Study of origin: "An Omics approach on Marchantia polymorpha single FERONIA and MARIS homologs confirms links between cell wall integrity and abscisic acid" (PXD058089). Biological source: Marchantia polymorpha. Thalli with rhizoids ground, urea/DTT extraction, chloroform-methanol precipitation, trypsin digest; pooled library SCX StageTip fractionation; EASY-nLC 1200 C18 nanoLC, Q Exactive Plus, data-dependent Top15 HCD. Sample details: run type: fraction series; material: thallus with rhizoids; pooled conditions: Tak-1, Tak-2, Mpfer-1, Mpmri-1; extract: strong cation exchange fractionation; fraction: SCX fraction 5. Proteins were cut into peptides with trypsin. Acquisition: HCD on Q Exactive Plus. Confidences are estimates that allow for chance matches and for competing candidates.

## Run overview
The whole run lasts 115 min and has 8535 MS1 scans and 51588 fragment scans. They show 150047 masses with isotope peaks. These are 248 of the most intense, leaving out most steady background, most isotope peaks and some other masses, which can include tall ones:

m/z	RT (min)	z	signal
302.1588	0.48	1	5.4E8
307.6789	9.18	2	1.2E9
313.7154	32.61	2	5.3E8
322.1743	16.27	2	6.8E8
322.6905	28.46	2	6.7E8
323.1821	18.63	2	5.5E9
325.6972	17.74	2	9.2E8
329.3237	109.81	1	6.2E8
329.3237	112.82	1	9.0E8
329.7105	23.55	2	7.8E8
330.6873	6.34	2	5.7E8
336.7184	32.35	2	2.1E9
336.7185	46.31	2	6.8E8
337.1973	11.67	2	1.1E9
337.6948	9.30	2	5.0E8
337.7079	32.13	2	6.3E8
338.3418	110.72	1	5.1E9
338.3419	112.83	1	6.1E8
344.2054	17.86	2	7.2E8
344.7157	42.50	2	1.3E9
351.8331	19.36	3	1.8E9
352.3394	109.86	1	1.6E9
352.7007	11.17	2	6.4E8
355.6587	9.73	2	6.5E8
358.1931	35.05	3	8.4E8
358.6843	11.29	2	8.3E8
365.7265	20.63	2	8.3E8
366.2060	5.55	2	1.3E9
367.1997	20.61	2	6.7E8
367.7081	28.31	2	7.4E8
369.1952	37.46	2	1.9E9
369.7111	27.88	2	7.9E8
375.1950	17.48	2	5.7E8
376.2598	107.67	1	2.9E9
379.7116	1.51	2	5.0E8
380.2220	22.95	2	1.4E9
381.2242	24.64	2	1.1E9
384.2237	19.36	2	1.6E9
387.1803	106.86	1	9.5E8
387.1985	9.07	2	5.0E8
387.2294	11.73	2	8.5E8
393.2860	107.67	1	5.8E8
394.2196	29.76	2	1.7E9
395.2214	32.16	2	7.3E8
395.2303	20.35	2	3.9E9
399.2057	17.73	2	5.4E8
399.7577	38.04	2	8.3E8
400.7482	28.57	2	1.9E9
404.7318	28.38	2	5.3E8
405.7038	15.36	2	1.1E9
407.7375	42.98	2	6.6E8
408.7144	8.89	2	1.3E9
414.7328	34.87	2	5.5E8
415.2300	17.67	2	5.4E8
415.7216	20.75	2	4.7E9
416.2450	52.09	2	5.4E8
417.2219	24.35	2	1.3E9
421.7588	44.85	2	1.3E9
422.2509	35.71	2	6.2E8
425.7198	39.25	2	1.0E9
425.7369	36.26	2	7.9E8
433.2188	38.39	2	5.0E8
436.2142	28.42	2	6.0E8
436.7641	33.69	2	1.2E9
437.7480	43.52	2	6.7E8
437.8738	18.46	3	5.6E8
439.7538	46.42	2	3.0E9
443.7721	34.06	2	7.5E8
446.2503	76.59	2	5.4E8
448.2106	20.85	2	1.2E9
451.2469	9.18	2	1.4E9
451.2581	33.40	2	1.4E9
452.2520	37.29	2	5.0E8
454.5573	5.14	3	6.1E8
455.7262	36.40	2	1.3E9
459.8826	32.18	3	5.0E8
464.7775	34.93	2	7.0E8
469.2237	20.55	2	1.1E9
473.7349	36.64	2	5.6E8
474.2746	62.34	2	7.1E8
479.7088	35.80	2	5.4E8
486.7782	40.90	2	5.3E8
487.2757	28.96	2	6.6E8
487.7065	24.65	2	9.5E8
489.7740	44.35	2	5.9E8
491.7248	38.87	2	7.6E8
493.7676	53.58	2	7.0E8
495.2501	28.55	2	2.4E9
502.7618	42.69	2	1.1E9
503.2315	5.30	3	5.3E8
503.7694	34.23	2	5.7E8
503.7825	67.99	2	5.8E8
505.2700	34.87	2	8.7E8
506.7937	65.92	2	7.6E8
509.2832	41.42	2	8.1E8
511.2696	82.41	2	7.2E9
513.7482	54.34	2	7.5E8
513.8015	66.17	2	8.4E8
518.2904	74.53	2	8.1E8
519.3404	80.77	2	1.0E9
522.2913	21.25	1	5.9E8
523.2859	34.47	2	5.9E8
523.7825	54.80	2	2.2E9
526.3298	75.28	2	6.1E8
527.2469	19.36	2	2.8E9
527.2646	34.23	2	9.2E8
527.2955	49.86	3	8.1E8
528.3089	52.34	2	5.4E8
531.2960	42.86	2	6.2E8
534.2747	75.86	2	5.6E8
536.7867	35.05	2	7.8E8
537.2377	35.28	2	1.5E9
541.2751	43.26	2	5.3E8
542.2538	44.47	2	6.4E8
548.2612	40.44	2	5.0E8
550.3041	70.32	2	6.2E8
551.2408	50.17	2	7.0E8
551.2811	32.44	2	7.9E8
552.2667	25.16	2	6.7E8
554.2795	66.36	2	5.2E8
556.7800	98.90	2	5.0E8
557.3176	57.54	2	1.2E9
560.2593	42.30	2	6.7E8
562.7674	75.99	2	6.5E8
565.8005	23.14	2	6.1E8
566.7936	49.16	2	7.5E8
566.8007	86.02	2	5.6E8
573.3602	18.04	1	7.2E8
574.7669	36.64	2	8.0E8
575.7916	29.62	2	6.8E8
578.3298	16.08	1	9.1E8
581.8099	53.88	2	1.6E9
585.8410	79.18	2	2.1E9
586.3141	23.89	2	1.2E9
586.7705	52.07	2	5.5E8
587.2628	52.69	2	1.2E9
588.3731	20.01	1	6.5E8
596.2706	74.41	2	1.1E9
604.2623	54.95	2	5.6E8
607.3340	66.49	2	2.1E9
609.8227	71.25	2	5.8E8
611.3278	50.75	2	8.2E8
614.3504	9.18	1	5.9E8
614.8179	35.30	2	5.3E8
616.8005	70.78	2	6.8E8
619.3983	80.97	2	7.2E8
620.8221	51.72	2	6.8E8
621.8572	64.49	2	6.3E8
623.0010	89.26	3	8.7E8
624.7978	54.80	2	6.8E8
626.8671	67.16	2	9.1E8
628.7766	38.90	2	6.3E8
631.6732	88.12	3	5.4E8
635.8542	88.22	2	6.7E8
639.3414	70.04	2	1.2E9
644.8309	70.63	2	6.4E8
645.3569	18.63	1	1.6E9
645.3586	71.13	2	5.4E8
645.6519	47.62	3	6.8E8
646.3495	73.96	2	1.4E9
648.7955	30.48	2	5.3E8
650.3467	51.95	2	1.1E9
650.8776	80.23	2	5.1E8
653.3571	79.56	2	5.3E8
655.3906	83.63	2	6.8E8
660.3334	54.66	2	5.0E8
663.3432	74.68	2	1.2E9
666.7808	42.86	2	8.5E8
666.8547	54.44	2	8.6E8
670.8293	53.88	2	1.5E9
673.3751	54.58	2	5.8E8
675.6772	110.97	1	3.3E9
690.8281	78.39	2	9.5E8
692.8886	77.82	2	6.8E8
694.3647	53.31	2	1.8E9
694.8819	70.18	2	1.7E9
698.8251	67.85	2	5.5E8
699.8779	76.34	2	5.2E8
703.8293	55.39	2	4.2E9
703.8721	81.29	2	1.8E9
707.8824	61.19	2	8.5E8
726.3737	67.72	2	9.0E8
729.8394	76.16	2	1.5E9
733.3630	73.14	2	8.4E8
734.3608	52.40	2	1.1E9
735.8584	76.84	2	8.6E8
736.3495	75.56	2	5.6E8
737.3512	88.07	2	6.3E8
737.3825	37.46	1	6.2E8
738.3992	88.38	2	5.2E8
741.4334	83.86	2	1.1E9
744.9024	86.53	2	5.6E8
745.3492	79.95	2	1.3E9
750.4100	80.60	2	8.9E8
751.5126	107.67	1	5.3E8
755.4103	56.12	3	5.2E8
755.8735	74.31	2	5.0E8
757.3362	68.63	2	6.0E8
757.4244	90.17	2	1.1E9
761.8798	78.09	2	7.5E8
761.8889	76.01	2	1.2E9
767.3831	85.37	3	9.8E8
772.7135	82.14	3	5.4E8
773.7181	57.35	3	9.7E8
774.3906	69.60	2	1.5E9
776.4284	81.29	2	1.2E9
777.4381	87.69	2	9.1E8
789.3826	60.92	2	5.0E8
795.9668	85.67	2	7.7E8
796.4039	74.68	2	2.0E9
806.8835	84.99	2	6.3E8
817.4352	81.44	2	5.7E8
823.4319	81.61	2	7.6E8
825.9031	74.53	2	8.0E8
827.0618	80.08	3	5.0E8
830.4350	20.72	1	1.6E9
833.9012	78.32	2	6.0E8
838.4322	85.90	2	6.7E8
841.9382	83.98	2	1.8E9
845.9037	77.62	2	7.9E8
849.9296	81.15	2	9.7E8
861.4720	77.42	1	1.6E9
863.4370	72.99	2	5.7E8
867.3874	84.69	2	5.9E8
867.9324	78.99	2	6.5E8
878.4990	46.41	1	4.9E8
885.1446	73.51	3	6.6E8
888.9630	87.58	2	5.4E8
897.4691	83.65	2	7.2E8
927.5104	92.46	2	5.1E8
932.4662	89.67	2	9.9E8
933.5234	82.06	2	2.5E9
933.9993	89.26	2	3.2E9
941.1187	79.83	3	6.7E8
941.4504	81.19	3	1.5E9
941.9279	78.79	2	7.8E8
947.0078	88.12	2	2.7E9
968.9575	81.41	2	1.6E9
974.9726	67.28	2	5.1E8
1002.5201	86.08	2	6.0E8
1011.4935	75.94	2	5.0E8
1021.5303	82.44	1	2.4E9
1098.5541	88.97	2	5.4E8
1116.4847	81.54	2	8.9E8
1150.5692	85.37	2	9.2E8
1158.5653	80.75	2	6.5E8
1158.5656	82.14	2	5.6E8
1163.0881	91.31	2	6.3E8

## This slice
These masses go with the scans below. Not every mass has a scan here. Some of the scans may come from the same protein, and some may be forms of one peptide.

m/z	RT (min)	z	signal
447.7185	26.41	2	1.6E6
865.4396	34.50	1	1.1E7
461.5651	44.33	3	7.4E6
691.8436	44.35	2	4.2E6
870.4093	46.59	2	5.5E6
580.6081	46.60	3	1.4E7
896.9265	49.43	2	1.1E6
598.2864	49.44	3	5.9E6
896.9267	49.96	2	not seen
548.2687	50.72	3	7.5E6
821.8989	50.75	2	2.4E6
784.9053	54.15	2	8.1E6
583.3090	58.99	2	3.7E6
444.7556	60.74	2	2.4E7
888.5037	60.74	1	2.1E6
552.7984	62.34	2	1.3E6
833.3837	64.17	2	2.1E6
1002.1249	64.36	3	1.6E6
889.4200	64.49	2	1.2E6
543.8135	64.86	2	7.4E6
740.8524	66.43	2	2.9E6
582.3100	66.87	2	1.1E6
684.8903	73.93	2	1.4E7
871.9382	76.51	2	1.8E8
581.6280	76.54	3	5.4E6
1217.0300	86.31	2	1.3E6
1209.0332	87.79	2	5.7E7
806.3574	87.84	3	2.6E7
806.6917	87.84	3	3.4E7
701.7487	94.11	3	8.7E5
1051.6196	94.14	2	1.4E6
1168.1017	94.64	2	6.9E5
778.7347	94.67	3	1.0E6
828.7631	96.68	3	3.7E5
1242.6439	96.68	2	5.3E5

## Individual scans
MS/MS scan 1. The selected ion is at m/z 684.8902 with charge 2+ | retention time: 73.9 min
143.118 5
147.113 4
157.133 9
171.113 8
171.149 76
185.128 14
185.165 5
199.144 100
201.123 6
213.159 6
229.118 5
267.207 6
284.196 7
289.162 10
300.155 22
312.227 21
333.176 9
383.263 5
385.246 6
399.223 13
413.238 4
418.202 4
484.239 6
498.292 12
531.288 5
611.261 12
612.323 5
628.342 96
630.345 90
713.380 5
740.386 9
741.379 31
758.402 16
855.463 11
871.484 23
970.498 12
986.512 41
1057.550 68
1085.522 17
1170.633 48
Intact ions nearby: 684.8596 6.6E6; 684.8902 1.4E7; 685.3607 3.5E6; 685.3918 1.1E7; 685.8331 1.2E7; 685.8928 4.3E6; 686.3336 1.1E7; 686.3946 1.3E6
Peak labels: 199.144 = b2; 630.345 = y6; 171.149 = a2; 1057.550 = y10; 1170.633 = y11; 986.512 = y9; 741.379 = y7-NH3; 871.484 = y8; 300.155 = int. IAD; 312.227 = b3; 758.402 = y7; 185.128 = int. IA; 399.223 = int. VIAD; 498.292 = b5; 740.386 = y7-H2O; 333.176 = y3; 157.133 = int. IA-CO; 171.113 = int. LG; 284.196 = int. VIA; 484.239 = int. PSLGE; 213.159 = int. VI; 201.123 = int. SL; 185.165 = int. VI-CO; 143.118 = int. LG-CO; 229.118 = int. DI; 383.263 = b4; 413.238 = int. IADI; 147.113 = y1
Interpretation: VVIADIQPSLGEK
Match confidence: 99%
Source protein: Uncharacterized protein (AXG93_1654s1010, A0A176VWT9)

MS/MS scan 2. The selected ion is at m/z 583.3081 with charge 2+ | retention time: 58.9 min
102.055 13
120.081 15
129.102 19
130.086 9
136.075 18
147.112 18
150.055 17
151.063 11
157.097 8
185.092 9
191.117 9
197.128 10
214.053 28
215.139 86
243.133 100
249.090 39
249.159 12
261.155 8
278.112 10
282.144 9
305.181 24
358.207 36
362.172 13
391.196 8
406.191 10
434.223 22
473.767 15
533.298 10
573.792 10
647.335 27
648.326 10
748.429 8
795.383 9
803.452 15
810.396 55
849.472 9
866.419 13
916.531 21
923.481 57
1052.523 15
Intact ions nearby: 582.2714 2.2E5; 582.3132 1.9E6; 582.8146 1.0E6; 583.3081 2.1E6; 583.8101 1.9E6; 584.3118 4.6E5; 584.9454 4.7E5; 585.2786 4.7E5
Peak labels: 243.133 = b2; 215.139 = a2; 923.481 = y8; 810.396 = y7; 647.335 = y6; 305.181 = y3; 434.223 = y4; 129.102 = y1-H2O; 136.075 = Imm-Y; 147.112 = y1; 1052.523 = y9; 102.055 = Imm-E; 278.112 = int. YN; 130.086 = y1-NH3; 391.196 = int. IYN
Interpretation: LEIYNVETGK
Match confidence: 99%
Source protein: Uncharacterized protein (AXG93_3040s1360, A0A176VZT5)

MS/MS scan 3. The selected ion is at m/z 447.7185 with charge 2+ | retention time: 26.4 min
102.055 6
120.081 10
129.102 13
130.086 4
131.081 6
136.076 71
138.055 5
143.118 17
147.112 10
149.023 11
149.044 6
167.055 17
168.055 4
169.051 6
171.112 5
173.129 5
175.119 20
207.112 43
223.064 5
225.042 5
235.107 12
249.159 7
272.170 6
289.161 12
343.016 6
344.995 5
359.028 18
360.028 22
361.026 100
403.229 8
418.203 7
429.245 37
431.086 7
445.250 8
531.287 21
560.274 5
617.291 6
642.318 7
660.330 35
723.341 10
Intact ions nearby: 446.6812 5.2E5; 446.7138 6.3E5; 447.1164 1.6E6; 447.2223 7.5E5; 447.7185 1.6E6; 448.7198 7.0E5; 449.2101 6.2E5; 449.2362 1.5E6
Peak labels: 136.076 = Imm-Y; 207.112 = a2; 660.330 = y5; 531.287 = y4; 175.119 = y1; 235.107 = b2; 289.161 = y2; 642.318 = y5-H2O; 418.203 = y3; 102.055 = Imm-E
Interpretation: AYELENR
Match confidence: 98%
Source protein: Uncharacterized protein (AXG93_1654s1010, A0A176VWT9)

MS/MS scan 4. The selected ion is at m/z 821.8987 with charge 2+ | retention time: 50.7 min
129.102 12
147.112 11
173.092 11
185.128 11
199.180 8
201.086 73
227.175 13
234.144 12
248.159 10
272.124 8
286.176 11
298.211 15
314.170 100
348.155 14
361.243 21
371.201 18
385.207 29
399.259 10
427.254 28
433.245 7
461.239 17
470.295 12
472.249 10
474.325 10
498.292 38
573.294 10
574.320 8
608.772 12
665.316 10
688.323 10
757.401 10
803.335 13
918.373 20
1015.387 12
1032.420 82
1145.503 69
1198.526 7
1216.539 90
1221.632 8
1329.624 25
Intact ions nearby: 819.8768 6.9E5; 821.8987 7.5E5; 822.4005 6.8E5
Peak labels: 314.170 = b3; 1216.539 = y11; 1032.420 = y9; 201.086 = b2; 1145.503 = y10; 498.292 = b5; 427.254 = b4; 1329.624 = y12; 918.373 = y8; 371.201 = y3; 298.211 = int. LLA; 227.175 = int. LL; 470.295 = a5; 1015.387 = y9-NH3; 234.144 = y2; 129.102 = y1-H2O; 608.772 = y11 2+; 147.112 = y1; 286.176 = a3; 185.128 = int. LA; 173.092 = a2; 665.316 = y12 2+; 688.323 = y6; 573.294 = y5; 399.259 = a4; 472.249 = y4; 199.180 = int. LL-CO; 1198.526 = y11-H2O
Interpretation: AELLAINDDDTTHSK
Match confidence: 99%
Source protein: N-acetyltransferase domain-containing protein (Mp_3g23960, A0AAF6B461)

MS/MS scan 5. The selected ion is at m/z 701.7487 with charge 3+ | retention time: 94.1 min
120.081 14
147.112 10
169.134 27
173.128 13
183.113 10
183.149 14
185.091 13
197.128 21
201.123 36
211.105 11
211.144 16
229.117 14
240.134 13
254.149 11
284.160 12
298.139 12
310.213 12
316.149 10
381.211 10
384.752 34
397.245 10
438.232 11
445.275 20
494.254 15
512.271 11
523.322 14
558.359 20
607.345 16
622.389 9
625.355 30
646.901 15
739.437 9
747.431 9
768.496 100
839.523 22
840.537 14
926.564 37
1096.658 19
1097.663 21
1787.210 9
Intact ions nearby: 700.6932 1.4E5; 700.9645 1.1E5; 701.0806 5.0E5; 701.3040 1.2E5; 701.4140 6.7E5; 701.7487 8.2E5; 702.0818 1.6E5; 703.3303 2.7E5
Peak labels: 768.496 = y7; 926.564 = y9; 201.123 = a2; 384.752 = y7 2+; 625.355 = b6; 169.134 = int. PV-CO; 197.128 = int. PV; 445.275 = y4; 558.359 = y5; 211.144 = int. LP; 607.345 = b6-H2O; 494.254 = b5-H2O; 646.901 = y13 2+; 229.117 = b2; 183.149 = int. LP-CO; 523.322 = int. PILAQ; 185.091 = int. SP; 298.139 = b3-H2O; 310.213 = int. PVL; 284.160 = int. VSP; 438.232 = int. PSPVG; 211.105 = b2-H2O; 254.149 = int. PVG; 512.271 = b5; 147.112 = y1; 381.211 = int. PSPV; 316.149 = b3; 397.245 = int. SPVL; 622.389 = int. PILAQV
Interpretation: EVSPVLPSPVGLSAPILAQVK as its M+2 isotope
Match confidence: 99%
Source protein: Symplekin (AXG93_4031s1260, A0A176WFL4)

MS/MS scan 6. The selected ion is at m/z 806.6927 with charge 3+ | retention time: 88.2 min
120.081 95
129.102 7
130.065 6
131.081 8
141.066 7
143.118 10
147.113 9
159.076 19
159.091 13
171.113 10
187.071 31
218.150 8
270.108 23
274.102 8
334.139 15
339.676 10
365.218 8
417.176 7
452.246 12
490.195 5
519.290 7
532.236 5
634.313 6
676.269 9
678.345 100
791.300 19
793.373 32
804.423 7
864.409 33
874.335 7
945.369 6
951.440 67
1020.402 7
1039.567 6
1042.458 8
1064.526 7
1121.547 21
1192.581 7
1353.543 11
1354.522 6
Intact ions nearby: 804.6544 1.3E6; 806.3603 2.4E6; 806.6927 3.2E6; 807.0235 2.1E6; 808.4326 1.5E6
Peak labels: 678.345 = y6; 120.081 = Imm-F; 951.440 = y9; 864.409 = y8; 793.373 = y7; 187.071 = b2; 270.108 = int. PGD; 1121.547 = y11; 159.076 = a2; 334.139 = b3; 159.091 = Imm-W; 452.246 = y4; 1353.543 = b13; 339.676 = y6 2+; 171.113 = int. GL; 143.118 = int. GL-CO; 147.113 = y1; 676.269 = int. PGDYGW; 1042.458 = y20 2+; 365.218 = y3; 274.102 = int. SAD; 218.150 = y2; 1192.581 = y12; 129.102 = y1-H2O; 1064.526 = y10; 417.176 = int. FPGD; 490.195 = int. PGDYG; 532.236 = int. PESFA
Interpretation: GEFPGDYGWDTAGLSADPESFAK as its M+1 isotope
Match confidence: 99%
Source protein: Chlorophyll a-b binding protein, chloroplastic (AXG93_1062s1170, A0A176W6J9)

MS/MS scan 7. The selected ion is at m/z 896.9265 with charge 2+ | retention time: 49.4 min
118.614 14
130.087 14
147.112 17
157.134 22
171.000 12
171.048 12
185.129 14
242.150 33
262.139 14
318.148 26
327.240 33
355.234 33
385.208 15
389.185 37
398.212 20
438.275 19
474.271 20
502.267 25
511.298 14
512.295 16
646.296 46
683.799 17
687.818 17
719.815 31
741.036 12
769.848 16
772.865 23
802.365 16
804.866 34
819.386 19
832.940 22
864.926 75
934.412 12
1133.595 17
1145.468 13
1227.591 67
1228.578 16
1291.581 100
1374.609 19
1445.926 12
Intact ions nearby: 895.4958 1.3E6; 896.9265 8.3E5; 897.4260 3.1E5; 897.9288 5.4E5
Peak labels: 1291.581 = y11; 864.926 = p-CH4SO 2+; 1227.591 = y11-CH4SO; 646.296 = y11 2+; 804.866 = y14 2+; 355.234 = b4; 327.240 = a4; 242.150 = b3; 719.815 = y12 2+; 318.148 = int. GLM[Oxidation]; 502.267 = b5; 772.865 = y14-CH4SO 2+; 157.134 = a2; 438.275 = b5-CH4SO; 819.386 = y7; 687.818 = y12-CH4SO 2+; 147.112 = y1; 802.365 = y7-NH3; 262.139 = y2; 185.129 = b2; 130.087 = y1-NH3; 934.412 = y8
Interpretation: AIGLM[Oxidation]PM[Oxidation]IDQGEKDDK
Match confidence: 99%
Source protein: inorganic diphosphatase (AXG93_1275s1240, A0A176VMR3)

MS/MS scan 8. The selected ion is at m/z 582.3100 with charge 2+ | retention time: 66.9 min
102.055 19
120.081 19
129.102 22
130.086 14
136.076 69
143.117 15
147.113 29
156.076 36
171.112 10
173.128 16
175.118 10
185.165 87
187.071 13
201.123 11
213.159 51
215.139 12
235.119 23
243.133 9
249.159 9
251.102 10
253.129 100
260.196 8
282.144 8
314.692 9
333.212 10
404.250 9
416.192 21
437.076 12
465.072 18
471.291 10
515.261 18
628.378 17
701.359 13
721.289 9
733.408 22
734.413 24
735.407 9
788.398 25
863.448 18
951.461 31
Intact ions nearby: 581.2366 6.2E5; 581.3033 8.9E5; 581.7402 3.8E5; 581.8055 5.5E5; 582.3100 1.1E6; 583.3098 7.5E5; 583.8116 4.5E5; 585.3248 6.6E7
Peak labels: 253.129 = y2; 185.165 = a2; 136.076 = Imm-Y; 213.159 = b2; 156.076 = y1; 951.461 = y8; 788.398 = y7; 235.119 = y2-H2O; 416.192 = y3; 515.261 = y4; 701.359 = y6; 251.102 = int. YS
Interpretation: VLYSSVVYPH
Match confidence: 99%
Source protein: inorganic diphosphatase (AXG93_1275s1240, A0A176VMR3)

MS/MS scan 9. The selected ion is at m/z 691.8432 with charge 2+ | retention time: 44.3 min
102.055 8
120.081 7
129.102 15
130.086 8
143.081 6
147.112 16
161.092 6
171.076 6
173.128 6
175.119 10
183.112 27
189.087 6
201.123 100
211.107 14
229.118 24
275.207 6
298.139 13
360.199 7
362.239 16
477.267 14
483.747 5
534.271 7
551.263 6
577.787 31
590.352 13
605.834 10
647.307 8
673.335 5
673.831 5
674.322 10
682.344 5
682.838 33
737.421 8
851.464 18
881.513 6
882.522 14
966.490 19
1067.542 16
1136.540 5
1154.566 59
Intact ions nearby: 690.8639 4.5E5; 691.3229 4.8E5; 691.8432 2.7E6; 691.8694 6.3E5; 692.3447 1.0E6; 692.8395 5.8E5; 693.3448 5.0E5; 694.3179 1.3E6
Peak labels: 201.123 = a2; 1154.566 = y10; 682.838 = p-H2O 2+; 577.787 = y10 2+; 229.118 = b2; 966.490 = y8; 851.464 = y7; 147.112 = y1; 1067.542 = y9; 362.239 = y3; 129.102 = y1-H2O; 211.107 = b2-H2O; 477.267 = y4; 590.352 = y5; 298.139 = b3-H2O; 737.421 = y6; 102.055 = a1; 130.086 = y1-NH3; 534.271 = y9 2+; 120.081 = Imm-F; 189.087 = int. ST; 161.092 = int. ST-CO; 275.207 = y2; 171.076 = int. ST-H2O; 483.747 = y8 2+
Interpretation: EVSTDNFLDSKK
Match confidence: 99%
Source protein: inorganic diphosphatase (AXG93_1275s1240, A0A176VMR3)

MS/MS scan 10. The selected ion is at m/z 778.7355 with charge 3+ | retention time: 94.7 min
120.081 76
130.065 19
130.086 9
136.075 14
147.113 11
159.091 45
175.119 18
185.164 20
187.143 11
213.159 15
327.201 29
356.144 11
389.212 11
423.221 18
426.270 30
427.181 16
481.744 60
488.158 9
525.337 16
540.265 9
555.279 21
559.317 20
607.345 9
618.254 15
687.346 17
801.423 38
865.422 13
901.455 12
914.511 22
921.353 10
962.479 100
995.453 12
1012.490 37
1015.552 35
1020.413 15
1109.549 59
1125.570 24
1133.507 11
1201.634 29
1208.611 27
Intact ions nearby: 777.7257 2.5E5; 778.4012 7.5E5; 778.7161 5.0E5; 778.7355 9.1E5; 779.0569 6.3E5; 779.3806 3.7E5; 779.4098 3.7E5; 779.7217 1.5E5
Peak labels: 962.479 = y8; 120.081 = Imm-F; 481.744 = y8 2+; 1109.549 = y9; 1012.490 = b9; 426.270 = b4; 327.201 = b3; 1208.611 = y10; 1125.570 = b10; 555.279 = y9 2+; 185.164 = a2; 423.221 = y3; 525.337 = b5; 427.181 = int. PEEA; 213.159 = b2; 865.422 = y7; 995.453 = b9-NH3; 356.144 = int. PEE; 147.113 = y1; 540.265 = int. PEEAI; 488.158 = int. EDDQ; 130.086 = y1-NH3; 607.345 = y5
Interpretation: VLNVVEDDQIVFPEEAIFEK as its M+1 isotope
Match confidence: 99%
Source protein: Uncharacterized protein (Mp_4g11400, A0AAF6B8S9)

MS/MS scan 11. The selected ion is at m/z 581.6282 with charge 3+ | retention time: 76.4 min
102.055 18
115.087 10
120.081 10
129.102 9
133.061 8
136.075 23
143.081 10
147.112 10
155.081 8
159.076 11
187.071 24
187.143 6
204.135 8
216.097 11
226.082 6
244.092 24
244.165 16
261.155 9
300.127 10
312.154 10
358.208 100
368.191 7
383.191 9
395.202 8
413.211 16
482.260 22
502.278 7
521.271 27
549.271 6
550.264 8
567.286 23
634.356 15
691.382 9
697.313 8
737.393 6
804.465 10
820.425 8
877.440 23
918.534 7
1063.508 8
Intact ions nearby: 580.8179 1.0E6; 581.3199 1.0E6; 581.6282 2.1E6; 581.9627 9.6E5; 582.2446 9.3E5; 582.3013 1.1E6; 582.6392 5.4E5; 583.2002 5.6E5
Peak labels: 358.208 = y4; 521.271 = y5; 187.071 = int. GE; 244.092 = int. GEG; 877.440 = y9; 136.075 = Imm-Y; 567.286 = b6; 102.055 = Imm-E; 413.211 = b4; 634.356 = y6; 159.076 = int. GE-CO; 300.127 = b3; 147.112 = y1; 261.155 = y3; 129.102 = y1-H2O; 550.264 = b6-NH3; 395.202 = b4-H2O; 204.135 = y2; 155.081 = int. PG; 1063.508 = y11; 820.425 = y8; 737.393 = b8; 226.082 = b2-NH3; 549.271 = b6-H2O
Interpretation: QNGLPGIGEGGELYPGGK
Match confidence: 99%
Source protein: Chlorophyll a-b binding protein, chloroplastic (AXG93_1062s1170, A0A176W6J9)

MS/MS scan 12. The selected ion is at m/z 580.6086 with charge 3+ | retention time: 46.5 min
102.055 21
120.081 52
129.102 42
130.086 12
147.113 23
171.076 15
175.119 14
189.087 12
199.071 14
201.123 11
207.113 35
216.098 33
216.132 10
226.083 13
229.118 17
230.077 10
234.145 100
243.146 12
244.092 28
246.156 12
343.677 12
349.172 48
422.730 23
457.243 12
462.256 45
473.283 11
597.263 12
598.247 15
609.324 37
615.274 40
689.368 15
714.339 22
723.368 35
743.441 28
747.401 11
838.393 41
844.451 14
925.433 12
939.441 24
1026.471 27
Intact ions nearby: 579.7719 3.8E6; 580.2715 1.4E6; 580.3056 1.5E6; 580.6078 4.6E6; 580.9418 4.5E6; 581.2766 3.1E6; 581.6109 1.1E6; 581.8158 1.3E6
Peak labels: 234.145 = y2; 120.081 = Imm-F; 349.172 = y3; 462.256 = y4; 129.102 = y1-H2O; 838.393 = y7; 615.274 = b5; 609.324 = y5; 723.368 = y6; 216.098 = a2; 244.092 = b2; 1026.471 = y9; 939.441 = y8; 147.113 = y1; 714.339 = b6; 102.055 = Imm-E; 229.118 = int. EV; 171.076 = int. ST-H2O; 598.247 = b5-NH3; 226.083 = b2-H2O; 189.087 = int. ST; 597.263 = b5-H2O; 130.086 = y1-NH3; 243.146 = int. NK; 201.123 = int. EV-CO; 230.077 = int. DN; 216.132 = y2-H2O
Interpretation: NENKEVSTDNFLDSK
Match confidence: 99%
Source protein: inorganic diphosphatase (AXG93_1275s1240, A0A176VMR3)

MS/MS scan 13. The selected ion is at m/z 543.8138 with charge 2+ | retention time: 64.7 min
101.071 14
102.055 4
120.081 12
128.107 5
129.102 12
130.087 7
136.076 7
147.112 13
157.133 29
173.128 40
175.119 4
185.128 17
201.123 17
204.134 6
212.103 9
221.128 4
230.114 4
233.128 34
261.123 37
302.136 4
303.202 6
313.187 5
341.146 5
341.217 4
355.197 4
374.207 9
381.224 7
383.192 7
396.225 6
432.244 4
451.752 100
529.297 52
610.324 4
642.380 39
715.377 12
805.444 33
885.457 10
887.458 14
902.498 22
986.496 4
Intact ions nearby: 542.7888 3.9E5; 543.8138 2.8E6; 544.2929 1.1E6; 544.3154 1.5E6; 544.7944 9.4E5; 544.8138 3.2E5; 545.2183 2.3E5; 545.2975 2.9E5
Peak labels: 451.752 = y8 2+; 529.297 = y5; 642.380 = y6; 261.123 = int. PY; 233.128 = int. PY-CO; 805.444 = y7; 157.133 = a2; 902.498 = y8; 185.128 = b2; 147.112 = y1; 129.102 = y1-H2O; 374.207 = int. PYL; 136.076 = Imm-Y; 383.192 = int. PEGV; 130.087 = y1-NH3; 303.202 = y3; 102.055 = Imm-E; 432.244 = y4
Interpretation: LAPYLPEGVK
Match confidence: 99%
Source protein: Uncharacterized protein (Mp_4g11400, A0AAF6B8S9)

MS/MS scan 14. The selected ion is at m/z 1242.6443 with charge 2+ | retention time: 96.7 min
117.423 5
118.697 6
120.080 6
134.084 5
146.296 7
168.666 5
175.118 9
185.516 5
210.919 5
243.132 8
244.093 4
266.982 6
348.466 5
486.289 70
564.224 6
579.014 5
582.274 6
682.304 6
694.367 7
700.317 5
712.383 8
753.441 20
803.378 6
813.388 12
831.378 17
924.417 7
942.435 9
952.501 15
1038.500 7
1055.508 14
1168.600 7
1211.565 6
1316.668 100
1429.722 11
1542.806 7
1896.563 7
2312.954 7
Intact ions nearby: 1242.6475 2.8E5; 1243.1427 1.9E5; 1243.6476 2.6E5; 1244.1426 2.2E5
Peak labels: 1316.668 = y12; 486.289 = y4; 753.441 = y7; 942.435 = b8; 243.132 = b2; 712.383 = b6; 694.367 = b6-H2O; 1038.500 = b9-NH3; 1168.600 = b10; 924.417 = b8-H2O; 564.224 = int. PSDYT; 582.274 = b5-NH3; 244.093 = int. EN
Interpretation: ELLENLDDLLPSDYTPAVPLEK
Match confidence: 90%
Source protein: Cyclin-like domain-containing protein (AXG93_1913s1450, A0A176WK70)

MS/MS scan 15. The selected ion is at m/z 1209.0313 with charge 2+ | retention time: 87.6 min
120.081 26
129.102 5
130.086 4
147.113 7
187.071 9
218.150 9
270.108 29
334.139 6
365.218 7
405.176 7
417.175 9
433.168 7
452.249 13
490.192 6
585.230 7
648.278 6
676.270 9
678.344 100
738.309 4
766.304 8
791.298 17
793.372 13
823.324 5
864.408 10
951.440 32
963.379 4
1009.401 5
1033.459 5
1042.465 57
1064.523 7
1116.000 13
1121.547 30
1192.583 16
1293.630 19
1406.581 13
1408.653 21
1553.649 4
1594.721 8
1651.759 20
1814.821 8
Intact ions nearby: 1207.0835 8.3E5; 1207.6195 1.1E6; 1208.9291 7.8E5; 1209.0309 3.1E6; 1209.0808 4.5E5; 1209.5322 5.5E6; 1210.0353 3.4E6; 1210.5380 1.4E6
Peak labels: 678.344 = y6; 1042.465 = y20 2+; 951.440 = y9; 1121.547 = y11; 270.108 = int. PGD; 120.081 = Imm-F; 1408.653 = y14; 1651.759 = y16; 1293.630 = y13; 1192.583 = y12; 1116.000 = y21 2+; 793.372 = y7; 452.249 = y4; 864.408 = y8; 187.071 = b2; 676.270 = int. PGDYGW; 218.150 = y2; 417.175 = int. FPGD; 766.304 = b7; 1814.821 = y17; 147.113 = y1; 365.218 = y3; 1064.523 = y10; 433.168 = int. PGDY; 585.230 = b6-H2O; 334.139 = b3; 490.192 = int. PGDYG; 1009.401 = b9; 1033.459 = y20-H2O 2+; 129.102 = y1-H2O; 823.324 = b8; 738.309 = a7; 130.086 = y1-NH3; 1553.649 = b15
Interpretation: GEFPGDYGWDTAGLSADPESFAK
Match confidence: 99%
Source protein: Chlorophyll a-b binding protein, chloroplastic (AXG93_1062s1170, A0A176W6J9)

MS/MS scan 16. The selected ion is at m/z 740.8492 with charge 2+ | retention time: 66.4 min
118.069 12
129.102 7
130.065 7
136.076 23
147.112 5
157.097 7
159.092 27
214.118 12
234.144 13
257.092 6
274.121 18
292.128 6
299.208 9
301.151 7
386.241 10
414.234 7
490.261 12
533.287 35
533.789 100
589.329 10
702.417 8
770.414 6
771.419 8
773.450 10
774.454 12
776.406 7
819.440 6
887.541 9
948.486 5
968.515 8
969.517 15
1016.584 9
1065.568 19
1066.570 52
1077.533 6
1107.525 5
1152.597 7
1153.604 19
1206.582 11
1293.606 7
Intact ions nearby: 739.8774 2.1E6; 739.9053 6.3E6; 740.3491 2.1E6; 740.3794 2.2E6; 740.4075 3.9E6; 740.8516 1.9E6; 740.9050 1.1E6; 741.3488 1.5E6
Peak labels: 159.092 = Imm-W; 274.121 = b2; 234.144 = y2; 1206.582 = y10; 129.102 = y1-H2O; 1293.606 = y11; 819.440 = y7; 1077.533 = y9; 948.486 = y8; 147.112 = y1
Interpretation: WSEEEEETLISK as its M+1 isotope
Match confidence: 99%
Source protein: Uncharacterized protein (AXG93_1335s1110, A0A176W683)

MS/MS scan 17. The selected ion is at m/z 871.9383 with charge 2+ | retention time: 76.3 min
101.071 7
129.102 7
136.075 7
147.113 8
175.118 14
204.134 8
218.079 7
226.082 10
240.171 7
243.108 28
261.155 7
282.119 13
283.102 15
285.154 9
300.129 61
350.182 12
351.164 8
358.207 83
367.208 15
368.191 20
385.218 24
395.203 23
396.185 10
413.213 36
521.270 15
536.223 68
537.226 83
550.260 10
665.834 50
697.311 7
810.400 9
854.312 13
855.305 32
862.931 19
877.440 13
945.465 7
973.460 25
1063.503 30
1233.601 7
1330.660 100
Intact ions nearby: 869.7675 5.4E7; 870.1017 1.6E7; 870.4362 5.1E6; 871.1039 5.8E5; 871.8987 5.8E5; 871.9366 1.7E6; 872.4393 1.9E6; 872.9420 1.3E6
The same neutral mass as scan 11, in a different charge state and at about the same time. The peaks in common include scan 11's b4, y1, y2, y3, y4, y5, y9 and y11.
Peak labels: 1330.660 = y14; 358.207 = y4; 300.129 = b3; 665.834 = y14 2+; 413.213 = b4; 1063.503 = y11; 243.108 = b2; 385.218 = a4; 395.203 = b4-H2O; 862.931 = p-H2O 2+; 521.270 = y5; 283.102 = b3-NH3; 282.119 = b3-H2O; 877.440 = y9; 396.185 = b4-NH3; 550.260 = b6-NH3; 226.082 = b2-NH3; 285.154 = int. NGL; 147.113 = y1; 204.134 = y2; 129.102 = y1-H2O; 136.075 = Imm-Y; 261.155 = y3; 1233.601 = y13; 101.071 = a1
Interpretation: QNGLPGIGEGGELYPGGK
Match confidence: 99%
Source protein: Chlorophyll a-b binding protein, chloroplastic (AXG93_1062s1170, A0A176W6J9)

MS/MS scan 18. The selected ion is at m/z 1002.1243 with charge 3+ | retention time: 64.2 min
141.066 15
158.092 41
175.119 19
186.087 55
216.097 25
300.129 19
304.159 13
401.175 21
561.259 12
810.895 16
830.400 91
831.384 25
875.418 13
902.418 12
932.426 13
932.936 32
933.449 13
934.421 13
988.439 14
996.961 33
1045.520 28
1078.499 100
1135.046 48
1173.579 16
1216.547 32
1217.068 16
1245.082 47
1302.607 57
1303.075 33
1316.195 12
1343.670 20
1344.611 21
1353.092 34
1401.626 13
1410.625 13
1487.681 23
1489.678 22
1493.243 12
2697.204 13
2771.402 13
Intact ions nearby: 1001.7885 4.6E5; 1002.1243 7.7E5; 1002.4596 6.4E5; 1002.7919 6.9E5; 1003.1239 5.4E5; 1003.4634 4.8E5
Peak labels: -
Interpretation: unassigned

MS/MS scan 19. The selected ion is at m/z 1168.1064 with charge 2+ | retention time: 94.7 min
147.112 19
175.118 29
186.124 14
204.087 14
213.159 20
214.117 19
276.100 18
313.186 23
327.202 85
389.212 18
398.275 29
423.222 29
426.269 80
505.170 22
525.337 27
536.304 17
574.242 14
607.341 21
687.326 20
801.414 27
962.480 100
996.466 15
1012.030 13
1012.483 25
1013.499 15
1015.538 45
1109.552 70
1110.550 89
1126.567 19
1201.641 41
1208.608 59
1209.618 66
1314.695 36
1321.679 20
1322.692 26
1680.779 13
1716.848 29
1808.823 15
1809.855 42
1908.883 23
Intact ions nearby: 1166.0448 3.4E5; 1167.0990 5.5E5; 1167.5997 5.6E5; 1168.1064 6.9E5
Peak labels: 962.480 = y8; 1110.550 = y9 13C; 327.202 = b3; 426.269 = b4; 1109.552 = y9; 1209.618 = y10 13C; 1208.608 = y10; 398.275 = a4; 423.222 = y3; 525.337 = b5; 1012.483 = b9; 313.186 = int. NVV; 607.341 = y5; 213.159 = b2; 147.112 = y1; 214.117 = int. NV; 536.304 = y4; 186.124 = int. NV-CO
Interpretation: VLNVVEDDQIVFPEEAIFEK as its M+2 isotope
Match confidence: 85%
Runners-up: VLNVVEDDQ[Deamidated]IVFPEEAIFEK as its M+1 isotope (prob. 15%)
Deamidation and a 13C precursor both add about 1 Da.
Source protein: Uncharacterized protein (Mp_4g11400, A0AAF6B8S9)

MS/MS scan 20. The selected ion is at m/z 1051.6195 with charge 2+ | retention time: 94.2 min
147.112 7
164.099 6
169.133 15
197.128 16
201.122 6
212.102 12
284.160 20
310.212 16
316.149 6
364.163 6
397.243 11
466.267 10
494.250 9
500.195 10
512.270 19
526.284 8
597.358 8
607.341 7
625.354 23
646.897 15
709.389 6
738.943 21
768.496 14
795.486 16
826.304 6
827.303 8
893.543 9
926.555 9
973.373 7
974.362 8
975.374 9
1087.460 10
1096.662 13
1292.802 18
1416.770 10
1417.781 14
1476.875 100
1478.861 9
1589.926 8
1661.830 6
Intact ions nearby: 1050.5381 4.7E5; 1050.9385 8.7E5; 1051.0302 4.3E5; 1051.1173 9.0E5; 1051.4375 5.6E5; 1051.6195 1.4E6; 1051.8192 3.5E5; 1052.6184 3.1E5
Peak labels: 1476.875 = y15; 625.354 = b6; 738.943 = y15 2+; 284.160 = int. VSP; 512.270 = b5; 1292.802 = y13; 310.212 = int. PVL; 197.128 = int. PV; 795.486 = y16 2+; 646.897 = y13 2+; 169.133 = int. PV-CO; 768.496 = y7; 1096.662 = y11; 397.243 = int. SPVL; 893.543 = y18 2+; 926.555 = y9; 597.358 = a6; 147.112 = y1; 607.341 = b6-H2O; 316.149 = b3; 201.122 = a2
Interpretation: EVSPVLPSPVGLSAPILAQVK as its M+1 isotope
Match confidence: 90%
Source protein: Symplekin (AXG93_4031s1260, A0A176WFL4)

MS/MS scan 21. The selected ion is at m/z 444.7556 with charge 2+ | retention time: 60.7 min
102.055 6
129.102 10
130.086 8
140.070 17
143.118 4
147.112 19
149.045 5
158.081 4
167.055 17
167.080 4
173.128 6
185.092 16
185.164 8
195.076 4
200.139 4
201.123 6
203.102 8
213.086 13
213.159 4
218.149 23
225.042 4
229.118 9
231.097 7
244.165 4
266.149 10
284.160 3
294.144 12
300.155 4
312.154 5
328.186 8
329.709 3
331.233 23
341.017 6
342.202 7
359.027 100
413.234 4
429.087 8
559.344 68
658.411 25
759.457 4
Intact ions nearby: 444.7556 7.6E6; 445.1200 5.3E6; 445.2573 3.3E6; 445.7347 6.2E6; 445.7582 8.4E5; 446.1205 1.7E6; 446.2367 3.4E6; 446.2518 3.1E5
Peak labels: 559.344 = y5; 658.411 = y6; 218.149 = y2; 331.233 = y3; 147.112 = y1; 213.086 = b2-H2O; 129.102 = y1-H2O; 229.118 = int. LD; 185.164 = int. VL-CO; 203.102 = a2; 328.186 = int. VLD; 130.086 = y1-NH3; 342.202 = int. LDL; 231.097 = b2; 201.123 = y2-NH3; 102.055 = a1; 312.154 = b3-H2O; 300.155 = int. DLA; 213.159 = int. VL; 759.457 = y7; 200.139 = y2-H2O; 329.709 = y6 2+
Interpretation: ETVLDLAK
Match confidence: 99%
Source protein: Sm domain-containing protein (AXG93_4698s1040, A0A176VHR5)

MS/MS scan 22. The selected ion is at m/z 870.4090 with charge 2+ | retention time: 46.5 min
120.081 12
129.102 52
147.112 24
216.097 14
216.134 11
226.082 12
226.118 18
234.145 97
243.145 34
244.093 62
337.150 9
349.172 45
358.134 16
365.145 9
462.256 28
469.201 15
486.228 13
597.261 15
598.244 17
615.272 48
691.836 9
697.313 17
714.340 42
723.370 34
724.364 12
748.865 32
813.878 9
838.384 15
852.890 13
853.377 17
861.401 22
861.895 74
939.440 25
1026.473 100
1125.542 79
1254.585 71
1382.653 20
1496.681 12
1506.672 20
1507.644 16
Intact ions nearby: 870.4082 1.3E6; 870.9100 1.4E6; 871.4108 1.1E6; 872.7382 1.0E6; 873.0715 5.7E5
The same neutral mass as scan 12, at another charge and at about the same time. The peaks in common include scan 12's b6, y1, y2, y3, y4, y6, y8 and y9.
Peak labels: 1026.473 = y9; 234.145 = y2; 1125.542 = y10; 861.895 = p-NH3 2+; 1254.585 = y11; 244.093 = b2; 129.102 = y1-H2O; 615.272 = b5; 349.172 = y3; 714.340 = b6; 243.145 = int. NK; 723.370 = y6; 748.865 = y13 2+; 462.256 = y4; 939.440 = y8; 147.112 = y1; 861.401 = p-H2O 2+; 1506.672 = b13; 598.244 = b5-NH3; 697.313 = b6-NH3; 358.134 = b3; 469.201 = b4-NH3; 597.261 = b5-H2O; 216.097 = a2; 486.228 = b4; 120.081 = Imm-F; 226.082 = b2-H2O; 216.134 = y2-H2O; 691.836 = y12 2+
Interpretation: NENKEVSTDNFLDSK
Match confidence: 99%
Source protein: inorganic diphosphatase (AXG93_1275s1240, A0A176VMR3)

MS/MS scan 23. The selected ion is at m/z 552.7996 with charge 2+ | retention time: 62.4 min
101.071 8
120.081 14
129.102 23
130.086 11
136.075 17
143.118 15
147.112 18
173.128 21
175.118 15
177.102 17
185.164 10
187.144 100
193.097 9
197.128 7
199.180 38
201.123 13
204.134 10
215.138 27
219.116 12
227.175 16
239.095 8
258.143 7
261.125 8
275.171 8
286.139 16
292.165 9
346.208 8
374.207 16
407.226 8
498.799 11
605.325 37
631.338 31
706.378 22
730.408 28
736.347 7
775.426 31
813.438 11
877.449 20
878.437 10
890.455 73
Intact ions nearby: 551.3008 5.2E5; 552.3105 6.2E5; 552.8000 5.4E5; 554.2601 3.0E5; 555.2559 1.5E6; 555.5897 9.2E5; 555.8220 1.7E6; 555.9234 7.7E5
Peak labels: 187.144 = a2; 890.455 = y8; 605.325 = y5; 775.426 = y7; 215.138 = b2; 286.139 = int. LDG; 175.118 = y1; 197.128 = b2-H2O; 258.143 = int. GIS
Interpretation: TLDGISLTER
Match confidence: 90%
Source protein: RNA 3'-terminal-phosphate cyclase (ATP) (Mp_5g16050, A0AAF6BIV0)

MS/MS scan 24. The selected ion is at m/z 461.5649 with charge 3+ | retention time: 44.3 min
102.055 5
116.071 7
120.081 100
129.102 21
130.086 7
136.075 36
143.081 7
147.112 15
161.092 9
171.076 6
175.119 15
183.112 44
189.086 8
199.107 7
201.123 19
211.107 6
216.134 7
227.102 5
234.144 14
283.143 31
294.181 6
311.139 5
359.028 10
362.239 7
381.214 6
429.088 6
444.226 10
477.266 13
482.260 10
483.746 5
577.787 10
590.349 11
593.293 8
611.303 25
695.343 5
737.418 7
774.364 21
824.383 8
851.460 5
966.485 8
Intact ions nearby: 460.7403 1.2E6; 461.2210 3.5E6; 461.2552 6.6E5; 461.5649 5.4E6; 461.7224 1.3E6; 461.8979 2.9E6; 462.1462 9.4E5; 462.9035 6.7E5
The same neutral mass as scan 9, in a different charge state and at about the same time. Shared peaks include scan 9's y3, y4, y5, y6, y7, y8, y8 2+ and y10 2+.
Peak labels: 120.081 = Imm-F; 129.102 = y1-H2O; 201.123 = a2; 147.112 = y1; 477.266 = y4; 590.349 = y5; 577.787 = y10 2+; 966.485 = y8; 737.418 = y6; 362.239 = y3; 130.086 = y1-NH3; 211.107 = b2-H2O; 851.460 = y7; 483.746 = y8 2+; 102.055 = a1
Interpretation: EVSTDNFLDSKK
Match confidence: 95%
Source protein: inorganic diphosphatase (AXG93_1275s1240, A0A176VMR3)

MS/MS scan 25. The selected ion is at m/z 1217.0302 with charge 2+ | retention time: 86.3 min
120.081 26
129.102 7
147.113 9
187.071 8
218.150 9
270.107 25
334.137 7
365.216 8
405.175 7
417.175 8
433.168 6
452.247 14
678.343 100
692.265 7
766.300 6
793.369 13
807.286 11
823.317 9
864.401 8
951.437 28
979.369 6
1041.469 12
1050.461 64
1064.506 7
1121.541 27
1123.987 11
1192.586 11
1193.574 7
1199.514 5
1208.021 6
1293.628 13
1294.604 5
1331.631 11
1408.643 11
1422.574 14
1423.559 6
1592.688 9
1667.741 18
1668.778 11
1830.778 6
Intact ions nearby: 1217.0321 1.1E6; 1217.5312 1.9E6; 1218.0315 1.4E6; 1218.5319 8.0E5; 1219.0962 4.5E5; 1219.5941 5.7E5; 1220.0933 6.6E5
Relative to scan 15, this peptide measures about 16.00 Da heavier. Shared peaks include that scan's y7, y8, y9, y10, y11, y12, y13 and y14. Moved by the same mass, divided by the ion's charge: scan 15's y16 to 1667.741, y20 2+ to 1050.461, y21 2+ to 1123.987.
Peak labels: 678.343 = y6; 1050.461 = y20 2+; 951.437 = y9; 1121.541 = y11; 120.081 = Imm-F; 270.107 = int. PGD; 1667.741 = y16; 452.247 = y4; 1293.628 = y13; 793.369 = y7; 1041.469 = y20-H2O 2+; 1192.586 = y12; 1408.643 = y14; 1123.987 = y21 2+; 218.150 = y2; 823.317 = b8; 147.113 = y1; 187.071 = b2; 365.216 = y3; 417.175 = int. FPGD; 864.401 = y8; 1064.506 = y10; 129.102 = y1-H2O; 692.265 = int. PGDYGW[Oxidation]; 334.137 = b3; 1208.021 = p-H2O 2+; 766.300 = b7; 433.168 = int. PGDY
Interpretation: GEFPGDYGW[Oxidation]DTAGLSADPESFAK
Match confidence: 90%
Source protein: Chlorophyll a-b binding protein, chloroplastic (AXG93_1062s1170, A0A176W6J9)

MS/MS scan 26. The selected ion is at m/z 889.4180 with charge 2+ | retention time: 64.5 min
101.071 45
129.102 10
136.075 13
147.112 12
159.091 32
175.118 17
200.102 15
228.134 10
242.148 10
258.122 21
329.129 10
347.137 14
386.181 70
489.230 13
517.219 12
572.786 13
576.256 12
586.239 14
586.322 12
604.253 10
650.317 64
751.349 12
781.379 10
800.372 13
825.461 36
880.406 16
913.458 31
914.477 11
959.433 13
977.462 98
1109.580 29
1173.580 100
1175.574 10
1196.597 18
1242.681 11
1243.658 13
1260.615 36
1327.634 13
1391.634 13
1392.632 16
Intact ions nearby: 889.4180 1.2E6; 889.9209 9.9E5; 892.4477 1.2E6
Peak labels: 1173.580 = y11; 977.462 = y9; 386.181 = b3; 650.317 = y6; 101.071 = Imm-Q; 1260.615 = y12; 159.091 = Imm-W; 913.458 = y9-CH4SO; 1109.580 = y11-CH4SO; 258.122 = b2; 880.406 = y8; 200.102 = int. AQ; 586.239 = b5-H2O; 347.137 = int. QMS; 800.372 = b7; 489.230 = y9 2+; 147.112 = y1; 517.219 = b4; 751.349 = y14-H2O 2+; 586.322 = y6-CH4SO; 576.256 = a5; 604.253 = b5; 129.102 = y1-H2O; 329.129 = int. QMS-H2O
Interpretation: WAQMSPVPTEPM[Oxidation]TGTK as its M+1 isotope
Match confidence: 98%
Source protein: Uncharacterized protein (Mp_4g11400, A0AAF6B8S9)

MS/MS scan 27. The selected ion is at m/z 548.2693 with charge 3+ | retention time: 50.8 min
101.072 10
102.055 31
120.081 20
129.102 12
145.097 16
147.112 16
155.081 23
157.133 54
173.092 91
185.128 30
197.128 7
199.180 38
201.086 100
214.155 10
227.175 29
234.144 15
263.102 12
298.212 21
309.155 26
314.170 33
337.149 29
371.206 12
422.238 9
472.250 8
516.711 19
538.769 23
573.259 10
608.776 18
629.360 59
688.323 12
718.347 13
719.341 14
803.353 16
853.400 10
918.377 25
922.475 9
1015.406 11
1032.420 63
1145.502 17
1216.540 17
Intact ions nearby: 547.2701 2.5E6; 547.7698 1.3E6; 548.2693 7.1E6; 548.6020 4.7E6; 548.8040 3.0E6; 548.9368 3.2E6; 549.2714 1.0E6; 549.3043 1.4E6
The same neutral mass as scan 4, at another charge and at about the same time. Shared peaks include scan 4's y3, y4, y6, y8, y9, y10, y11 and y11 2+.
Peak labels: 201.086 = b2; 173.092 = a2; 1032.420 = y9; 157.133 = int. LA-CO; 199.180 = int. LL-CO; 314.170 = b3; 102.055 = Imm-E; 185.128 = int. LA; 227.175 = int. LL; 918.377 = y8; 298.212 = int. LLA; 516.711 = y9 2+; 608.776 = y11 2+; 1216.540 = y11; 1145.502 = y10; 147.112 = y1; 803.353 = y7; 234.144 = y2; 371.206 = y3; 129.102 = y1-H2O; 688.323 = y6; 573.259 = y10 2+; 472.250 = y4
Interpretation: AELLAINDDDTTHSK
Match confidence: 99%
Source protein: N-acetyltransferase domain-containing protein (Mp_3g23960, A0AAF6B461)

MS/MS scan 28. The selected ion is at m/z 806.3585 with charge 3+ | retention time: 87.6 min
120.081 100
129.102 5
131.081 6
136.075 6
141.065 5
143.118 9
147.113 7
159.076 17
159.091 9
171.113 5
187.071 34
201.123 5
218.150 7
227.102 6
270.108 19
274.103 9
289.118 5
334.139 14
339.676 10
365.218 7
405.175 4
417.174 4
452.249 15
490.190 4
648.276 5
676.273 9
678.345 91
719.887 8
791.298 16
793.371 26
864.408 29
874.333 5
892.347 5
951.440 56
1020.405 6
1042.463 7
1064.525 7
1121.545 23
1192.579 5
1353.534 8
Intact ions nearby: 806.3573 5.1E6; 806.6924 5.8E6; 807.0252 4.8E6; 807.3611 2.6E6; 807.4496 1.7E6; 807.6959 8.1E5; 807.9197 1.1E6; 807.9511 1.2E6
Same neutral mass as scan 15, in a different charge state and at about the same time. Shared peaks include scan 15's y6, y7, y8, y9, y10, y11, y12 and y20 2+.
Peak labels: 120.081 = Imm-F; 678.345 = y6; 951.440 = y9; 187.071 = b2; 864.408 = y8; 793.371 = y7; 1121.545 = y11; 270.108 = int. PGD; 159.076 = a2; 452.249 = y4; 334.139 = b3; 339.676 = y6 2+; 676.273 = int. PGDYGW; 159.091 = Imm-W; 143.118 = int. GL-CO; 274.103 = int. SAD; 1353.534 = b13; 1042.463 = y20 2+; 218.150 = y2; 147.113 = y1; 1064.525 = y10; 365.218 = y3; 227.102 = int. PE; 136.075 = Imm-Y; 171.113 = int. GL; 129.102 = y1-H2O; 201.123 = y2-NH3; 1192.579 = y12; 417.174 = int. FPGD; 490.190 = int. PGDYG
Interpretation: GEFPGDYGWDTAGLSADPESFAK
Match confidence: 99%
Source protein: Chlorophyll a-b binding protein, chloroplastic (AXG93_1062s1170, A0A176W6J9)

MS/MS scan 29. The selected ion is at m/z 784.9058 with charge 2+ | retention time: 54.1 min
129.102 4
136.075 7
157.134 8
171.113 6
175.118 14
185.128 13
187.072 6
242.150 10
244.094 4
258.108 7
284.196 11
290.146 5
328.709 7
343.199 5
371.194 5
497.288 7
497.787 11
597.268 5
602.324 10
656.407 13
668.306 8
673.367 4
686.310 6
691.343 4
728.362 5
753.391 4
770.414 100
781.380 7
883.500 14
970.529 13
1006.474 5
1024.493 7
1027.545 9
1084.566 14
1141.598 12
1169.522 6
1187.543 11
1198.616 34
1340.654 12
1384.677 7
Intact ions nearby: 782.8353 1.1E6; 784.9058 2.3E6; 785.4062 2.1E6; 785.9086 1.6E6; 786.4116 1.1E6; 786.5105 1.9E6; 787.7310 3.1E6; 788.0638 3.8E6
Peak labels: 770.414 = y8; 1198.616 = y14; 883.500 = y9; 1084.566 = y12; 175.118 = y1; 970.529 = y10; 185.128 = b2; 1141.598 = y13; 602.324 = y6; 242.150 = b3; 1027.545 = y11; 668.306 = b9-H2O; 157.134 = a2; 258.108 = int. AGE; 1384.677 = y16; 781.380 = b10-H2O; 686.310 = b9; 187.072 = int. GE; 371.194 = b4; 290.146 = y2; 343.199 = a4; 728.362 = y17 2+; 673.367 = y7; 753.391 = y8-NH3; 244.094 = int. GEG
Interpretation: LAGEGGGGSLPAGGVVDR
Match confidence: 99%
Source protein: Uncharacterized protein (AXG93_1335s1110, A0A176W683)

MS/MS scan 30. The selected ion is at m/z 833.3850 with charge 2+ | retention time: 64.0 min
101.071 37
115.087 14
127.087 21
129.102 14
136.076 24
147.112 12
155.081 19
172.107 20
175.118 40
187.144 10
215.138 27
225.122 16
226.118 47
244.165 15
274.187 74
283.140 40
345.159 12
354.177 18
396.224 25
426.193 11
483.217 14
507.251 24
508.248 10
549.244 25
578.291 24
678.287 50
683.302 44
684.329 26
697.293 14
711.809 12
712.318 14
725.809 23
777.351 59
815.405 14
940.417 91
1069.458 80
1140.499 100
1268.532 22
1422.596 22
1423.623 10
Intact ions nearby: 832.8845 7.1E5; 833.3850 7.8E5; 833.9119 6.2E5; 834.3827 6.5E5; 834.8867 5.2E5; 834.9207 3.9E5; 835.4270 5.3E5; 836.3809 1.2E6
Peak labels: 1140.499 = y9; 940.417 = y7; 1069.458 = y8; 274.187 = y2; 777.351 = y6; 678.287 = y5; 226.118 = int. PQ; 683.302 = y11 2+; 175.118 = y1; 283.140 = int. GPQ; 101.071 = Imm-Q; 215.138 = a2; 549.244 = y4; 396.224 = int. LGPQ; 578.291 = b6-H2O; 136.076 = Imm-Y; 507.251 = b5-H2O; 127.087 = int. GP-CO; 155.081 = int. GP; 354.177 = int. GPQA; 225.122 = b2-H2O; 711.809 = y12 2+
Interpretation: ELGPQAEYVEC[Carbamidomethyl]DVR as its M+1 isotope
Match confidence: 99%
Source protein: Uncharacterized protein (AXG93_1654s1010, A0A176VWT9)

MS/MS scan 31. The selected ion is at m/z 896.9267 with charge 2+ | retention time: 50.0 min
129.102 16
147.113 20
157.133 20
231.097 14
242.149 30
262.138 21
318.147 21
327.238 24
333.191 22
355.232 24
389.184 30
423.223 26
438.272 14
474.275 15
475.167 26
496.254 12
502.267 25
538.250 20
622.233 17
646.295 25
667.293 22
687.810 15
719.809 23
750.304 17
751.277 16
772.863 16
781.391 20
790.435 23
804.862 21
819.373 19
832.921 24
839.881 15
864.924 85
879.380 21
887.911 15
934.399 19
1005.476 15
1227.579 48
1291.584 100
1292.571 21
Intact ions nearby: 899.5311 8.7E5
Same precursor as scan 7. Shared peaks include that scan's y1, y2, y7, y8, y11, y11 2+, y12 2+ and y14 2+.
Peak labels: 1291.584 = y11; 864.924 = p-CH4SO 2+; 1227.579 = y11-CH4SO; 242.149 = b3; 646.295 = y11 2+; 502.267 = b5; 327.238 = a4; 355.232 = b4; 719.809 = y12 2+; 262.138 = y2; 318.147 = int. GLM[Oxidation]; 804.862 = y14 2+; 157.133 = a2; 147.113 = y1; 819.373 = y7; 934.399 = y8; 129.102 = y1-H2O; 772.863 = y14-CH4SO 2+; 474.275 = a5; 687.810 = y12-CH4SO 2+; 887.911 = p-H2O 2+; 438.272 = b5-CH4SO
Interpretation: AIGLM[Oxidation]PM[Oxidation]IDQGEKDDK
Match confidence: 99%
Source protein: inorganic diphosphatase (AXG93_1275s1240, A0A176VMR3)

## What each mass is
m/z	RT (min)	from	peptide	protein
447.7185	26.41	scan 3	AYELENR	Uncharacterized protein (A0A176VWT9)
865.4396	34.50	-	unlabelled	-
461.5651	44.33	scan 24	EVSTDNFLDSKK	inorganic diphosphatase (A0A176VMR3)
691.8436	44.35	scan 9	EVSTDNFLDSKK	inorganic diphosphatase (A0A176VMR3)
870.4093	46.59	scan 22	NENKEVSTDNFLDSK	inorganic diphosphatase (A0A176VMR3)
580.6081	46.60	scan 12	NENKEVSTDNFLDSK	inorganic diphosphatase (A0A176VMR3)
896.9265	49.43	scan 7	AIGLM[Oxidation]PM[Oxidation]IDQGEKDDK	inorganic diphosphatase (A0A176VMR3)
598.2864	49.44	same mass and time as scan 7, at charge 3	AIGLM[Oxidation]PM[Oxidation]IDQGEKDDK	inorganic diphosphatase (A0A176VMR3)
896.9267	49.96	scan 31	AIGLM[Oxidation]PM[Oxidation]IDQGEKDDK	inorganic diphosphatase (A0A176VMR3)
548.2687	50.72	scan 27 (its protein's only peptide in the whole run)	AELLAINDDDTTHSK	N-acetyltransferase domain-containing protein (A0AAF6B461) (rests on one peptide)
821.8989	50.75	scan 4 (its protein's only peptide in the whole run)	AELLAINDDDTTHSK	N-acetyltransferase domain-containing protein (A0AAF6B461) (rests on one peptide)
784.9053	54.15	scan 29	LAGEGGGGSLPAGGVVDR	Uncharacterized protein (A0A176W683)
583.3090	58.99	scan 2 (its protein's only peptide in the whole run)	LEIYNVETGK	Uncharacterized protein (A0A176VZT5) (rests on one peptide)
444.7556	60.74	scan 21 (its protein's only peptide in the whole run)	ETVLDLAK	Sm domain-containing protein (A0A176VHR5) (rests on one peptide)
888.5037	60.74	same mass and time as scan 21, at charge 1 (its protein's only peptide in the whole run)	ETVLDLAK	Sm domain-containing protein (A0A176VHR5) (rests on one peptide)
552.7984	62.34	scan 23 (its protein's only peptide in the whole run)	TLDGISLTER	RNA 3'-terminal-phosphate cyclase (ATP) (A0AAF6BIV0) (rests on one peptide)
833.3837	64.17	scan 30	ELGPQAEYVEC[Carbamidomethyl]DVR as its M+1 isotope	Uncharacterized protein (A0A176VWT9)
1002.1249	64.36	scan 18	unlabelled	-
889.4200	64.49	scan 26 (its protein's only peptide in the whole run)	WAQMSPVPTEPM[Oxidation]TGTK as its M+1 isotope	Uncharacterized protein (A0AAF6B8S9) (rests on one peptide)
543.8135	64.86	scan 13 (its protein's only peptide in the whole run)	LAPYLPEGVK	Uncharacterized protein (A0AAF6B8S9) (rests on one peptide)
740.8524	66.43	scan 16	WSEEEEETLISK as its M+1 isotope	Uncharacterized protein (A0A176W683)
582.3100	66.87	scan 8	VLYSSVVYPH	inorganic diphosphatase (A0A176VMR3)
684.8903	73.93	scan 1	VVIADIQPSLGEK	Uncharacterized protein (A0A176VWT9)
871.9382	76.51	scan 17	QNGLPGIGEGGELYPGGK	Chlorophyll a-b binding protein, chloroplastic (A0A176W6J9)
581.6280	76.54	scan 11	QNGLPGIGEGGELYPGGK	Chlorophyll a-b binding protein, chloroplastic (A0A176W6J9)
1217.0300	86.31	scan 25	GEFPGDYGW[Oxidation]DTAGLSADPESFAK	Chlorophyll a-b binding protein, chloroplastic (A0A176W6J9)
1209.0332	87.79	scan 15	GEFPGDYGWDTAGLSADPESFAK	Chlorophyll a-b binding protein, chloroplastic (A0A176W6J9)
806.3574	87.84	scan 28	GEFPGDYGWDTAGLSADPESFAK	Chlorophyll a-b binding protein, chloroplastic (A0A176W6J9)
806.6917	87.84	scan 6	GEFPGDYGWDTAGLSADPESFAK as its M+1 isotope	Chlorophyll a-b binding protein, chloroplastic (A0A176W6J9)
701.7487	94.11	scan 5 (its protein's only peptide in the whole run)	EVSPVLPSPVGLSAPILAQVK as its M+2 isotope	Symplekin (A0A176WFL4) (rests on one peptide)
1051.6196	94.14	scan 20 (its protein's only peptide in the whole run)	EVSPVLPSPVGLSAPILAQVK as its M+1 isotope	Symplekin (A0A176WFL4) (rests on one peptide)
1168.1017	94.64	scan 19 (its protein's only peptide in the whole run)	VLNVVEDDQIVFPEEAIFEK as its M+2 isotope	Uncharacterized protein (A0AAF6B8S9) (rests on one peptide)
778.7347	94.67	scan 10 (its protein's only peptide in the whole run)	VLNVVEDDQIVFPEEAIFEK as its M+1 isotope	Uncharacterized protein (A0AAF6B8S9) (rests on one peptide)
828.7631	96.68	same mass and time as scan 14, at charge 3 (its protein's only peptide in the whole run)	ELLENLDDLLPSDYTPAVPLEK	Cyclin-like domain-containing protein (A0A176WK70) (rests on one peptide)
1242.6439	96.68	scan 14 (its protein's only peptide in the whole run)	ELLENLDDLLPSDYTPAVPLEK	Cyclin-like domain-containing protein (A0A176WK70) (rests on one peptide)

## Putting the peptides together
- Scans 1, 3 and 30: 3 peptides of Uncharacterized protein (AXG93_1654s1010, A0A176VWT9). These scans cover residues 110-122, 126-139 and 151-157 of its 373 residues.
- Scans 6, 11, 15, 17, 25 and 28: 2 peptides of Chlorophyll a-b binding protein, chloroplastic (AXG93_1062s1170, A0A176W6J9). These scans cover residues 96-118 and 202-219 of its 292 residues.
- Scans 7, 8, 9, 12, 22, 24 and 31: 4 peptides of inorganic diphosphatase (AXG93_1275s1240, A0A176VMR3). These scans cover residues 104-113, 149-164 and 202-217 of its 253 residues.
- Scans 10, 13, 19 and 26: 3 peptides of Uncharacterized protein (Mp_4g11400, A0AAF6B8S9). These scans cover residues 6-21, 66-85 and 237-246 of its 342 residues.
- Scans 16 and 29: 2 peptides of Uncharacterized protein (AXG93_1335s1110, A0A176W683). These scans cover residues 49-60 and 211-228 of its 556 residues.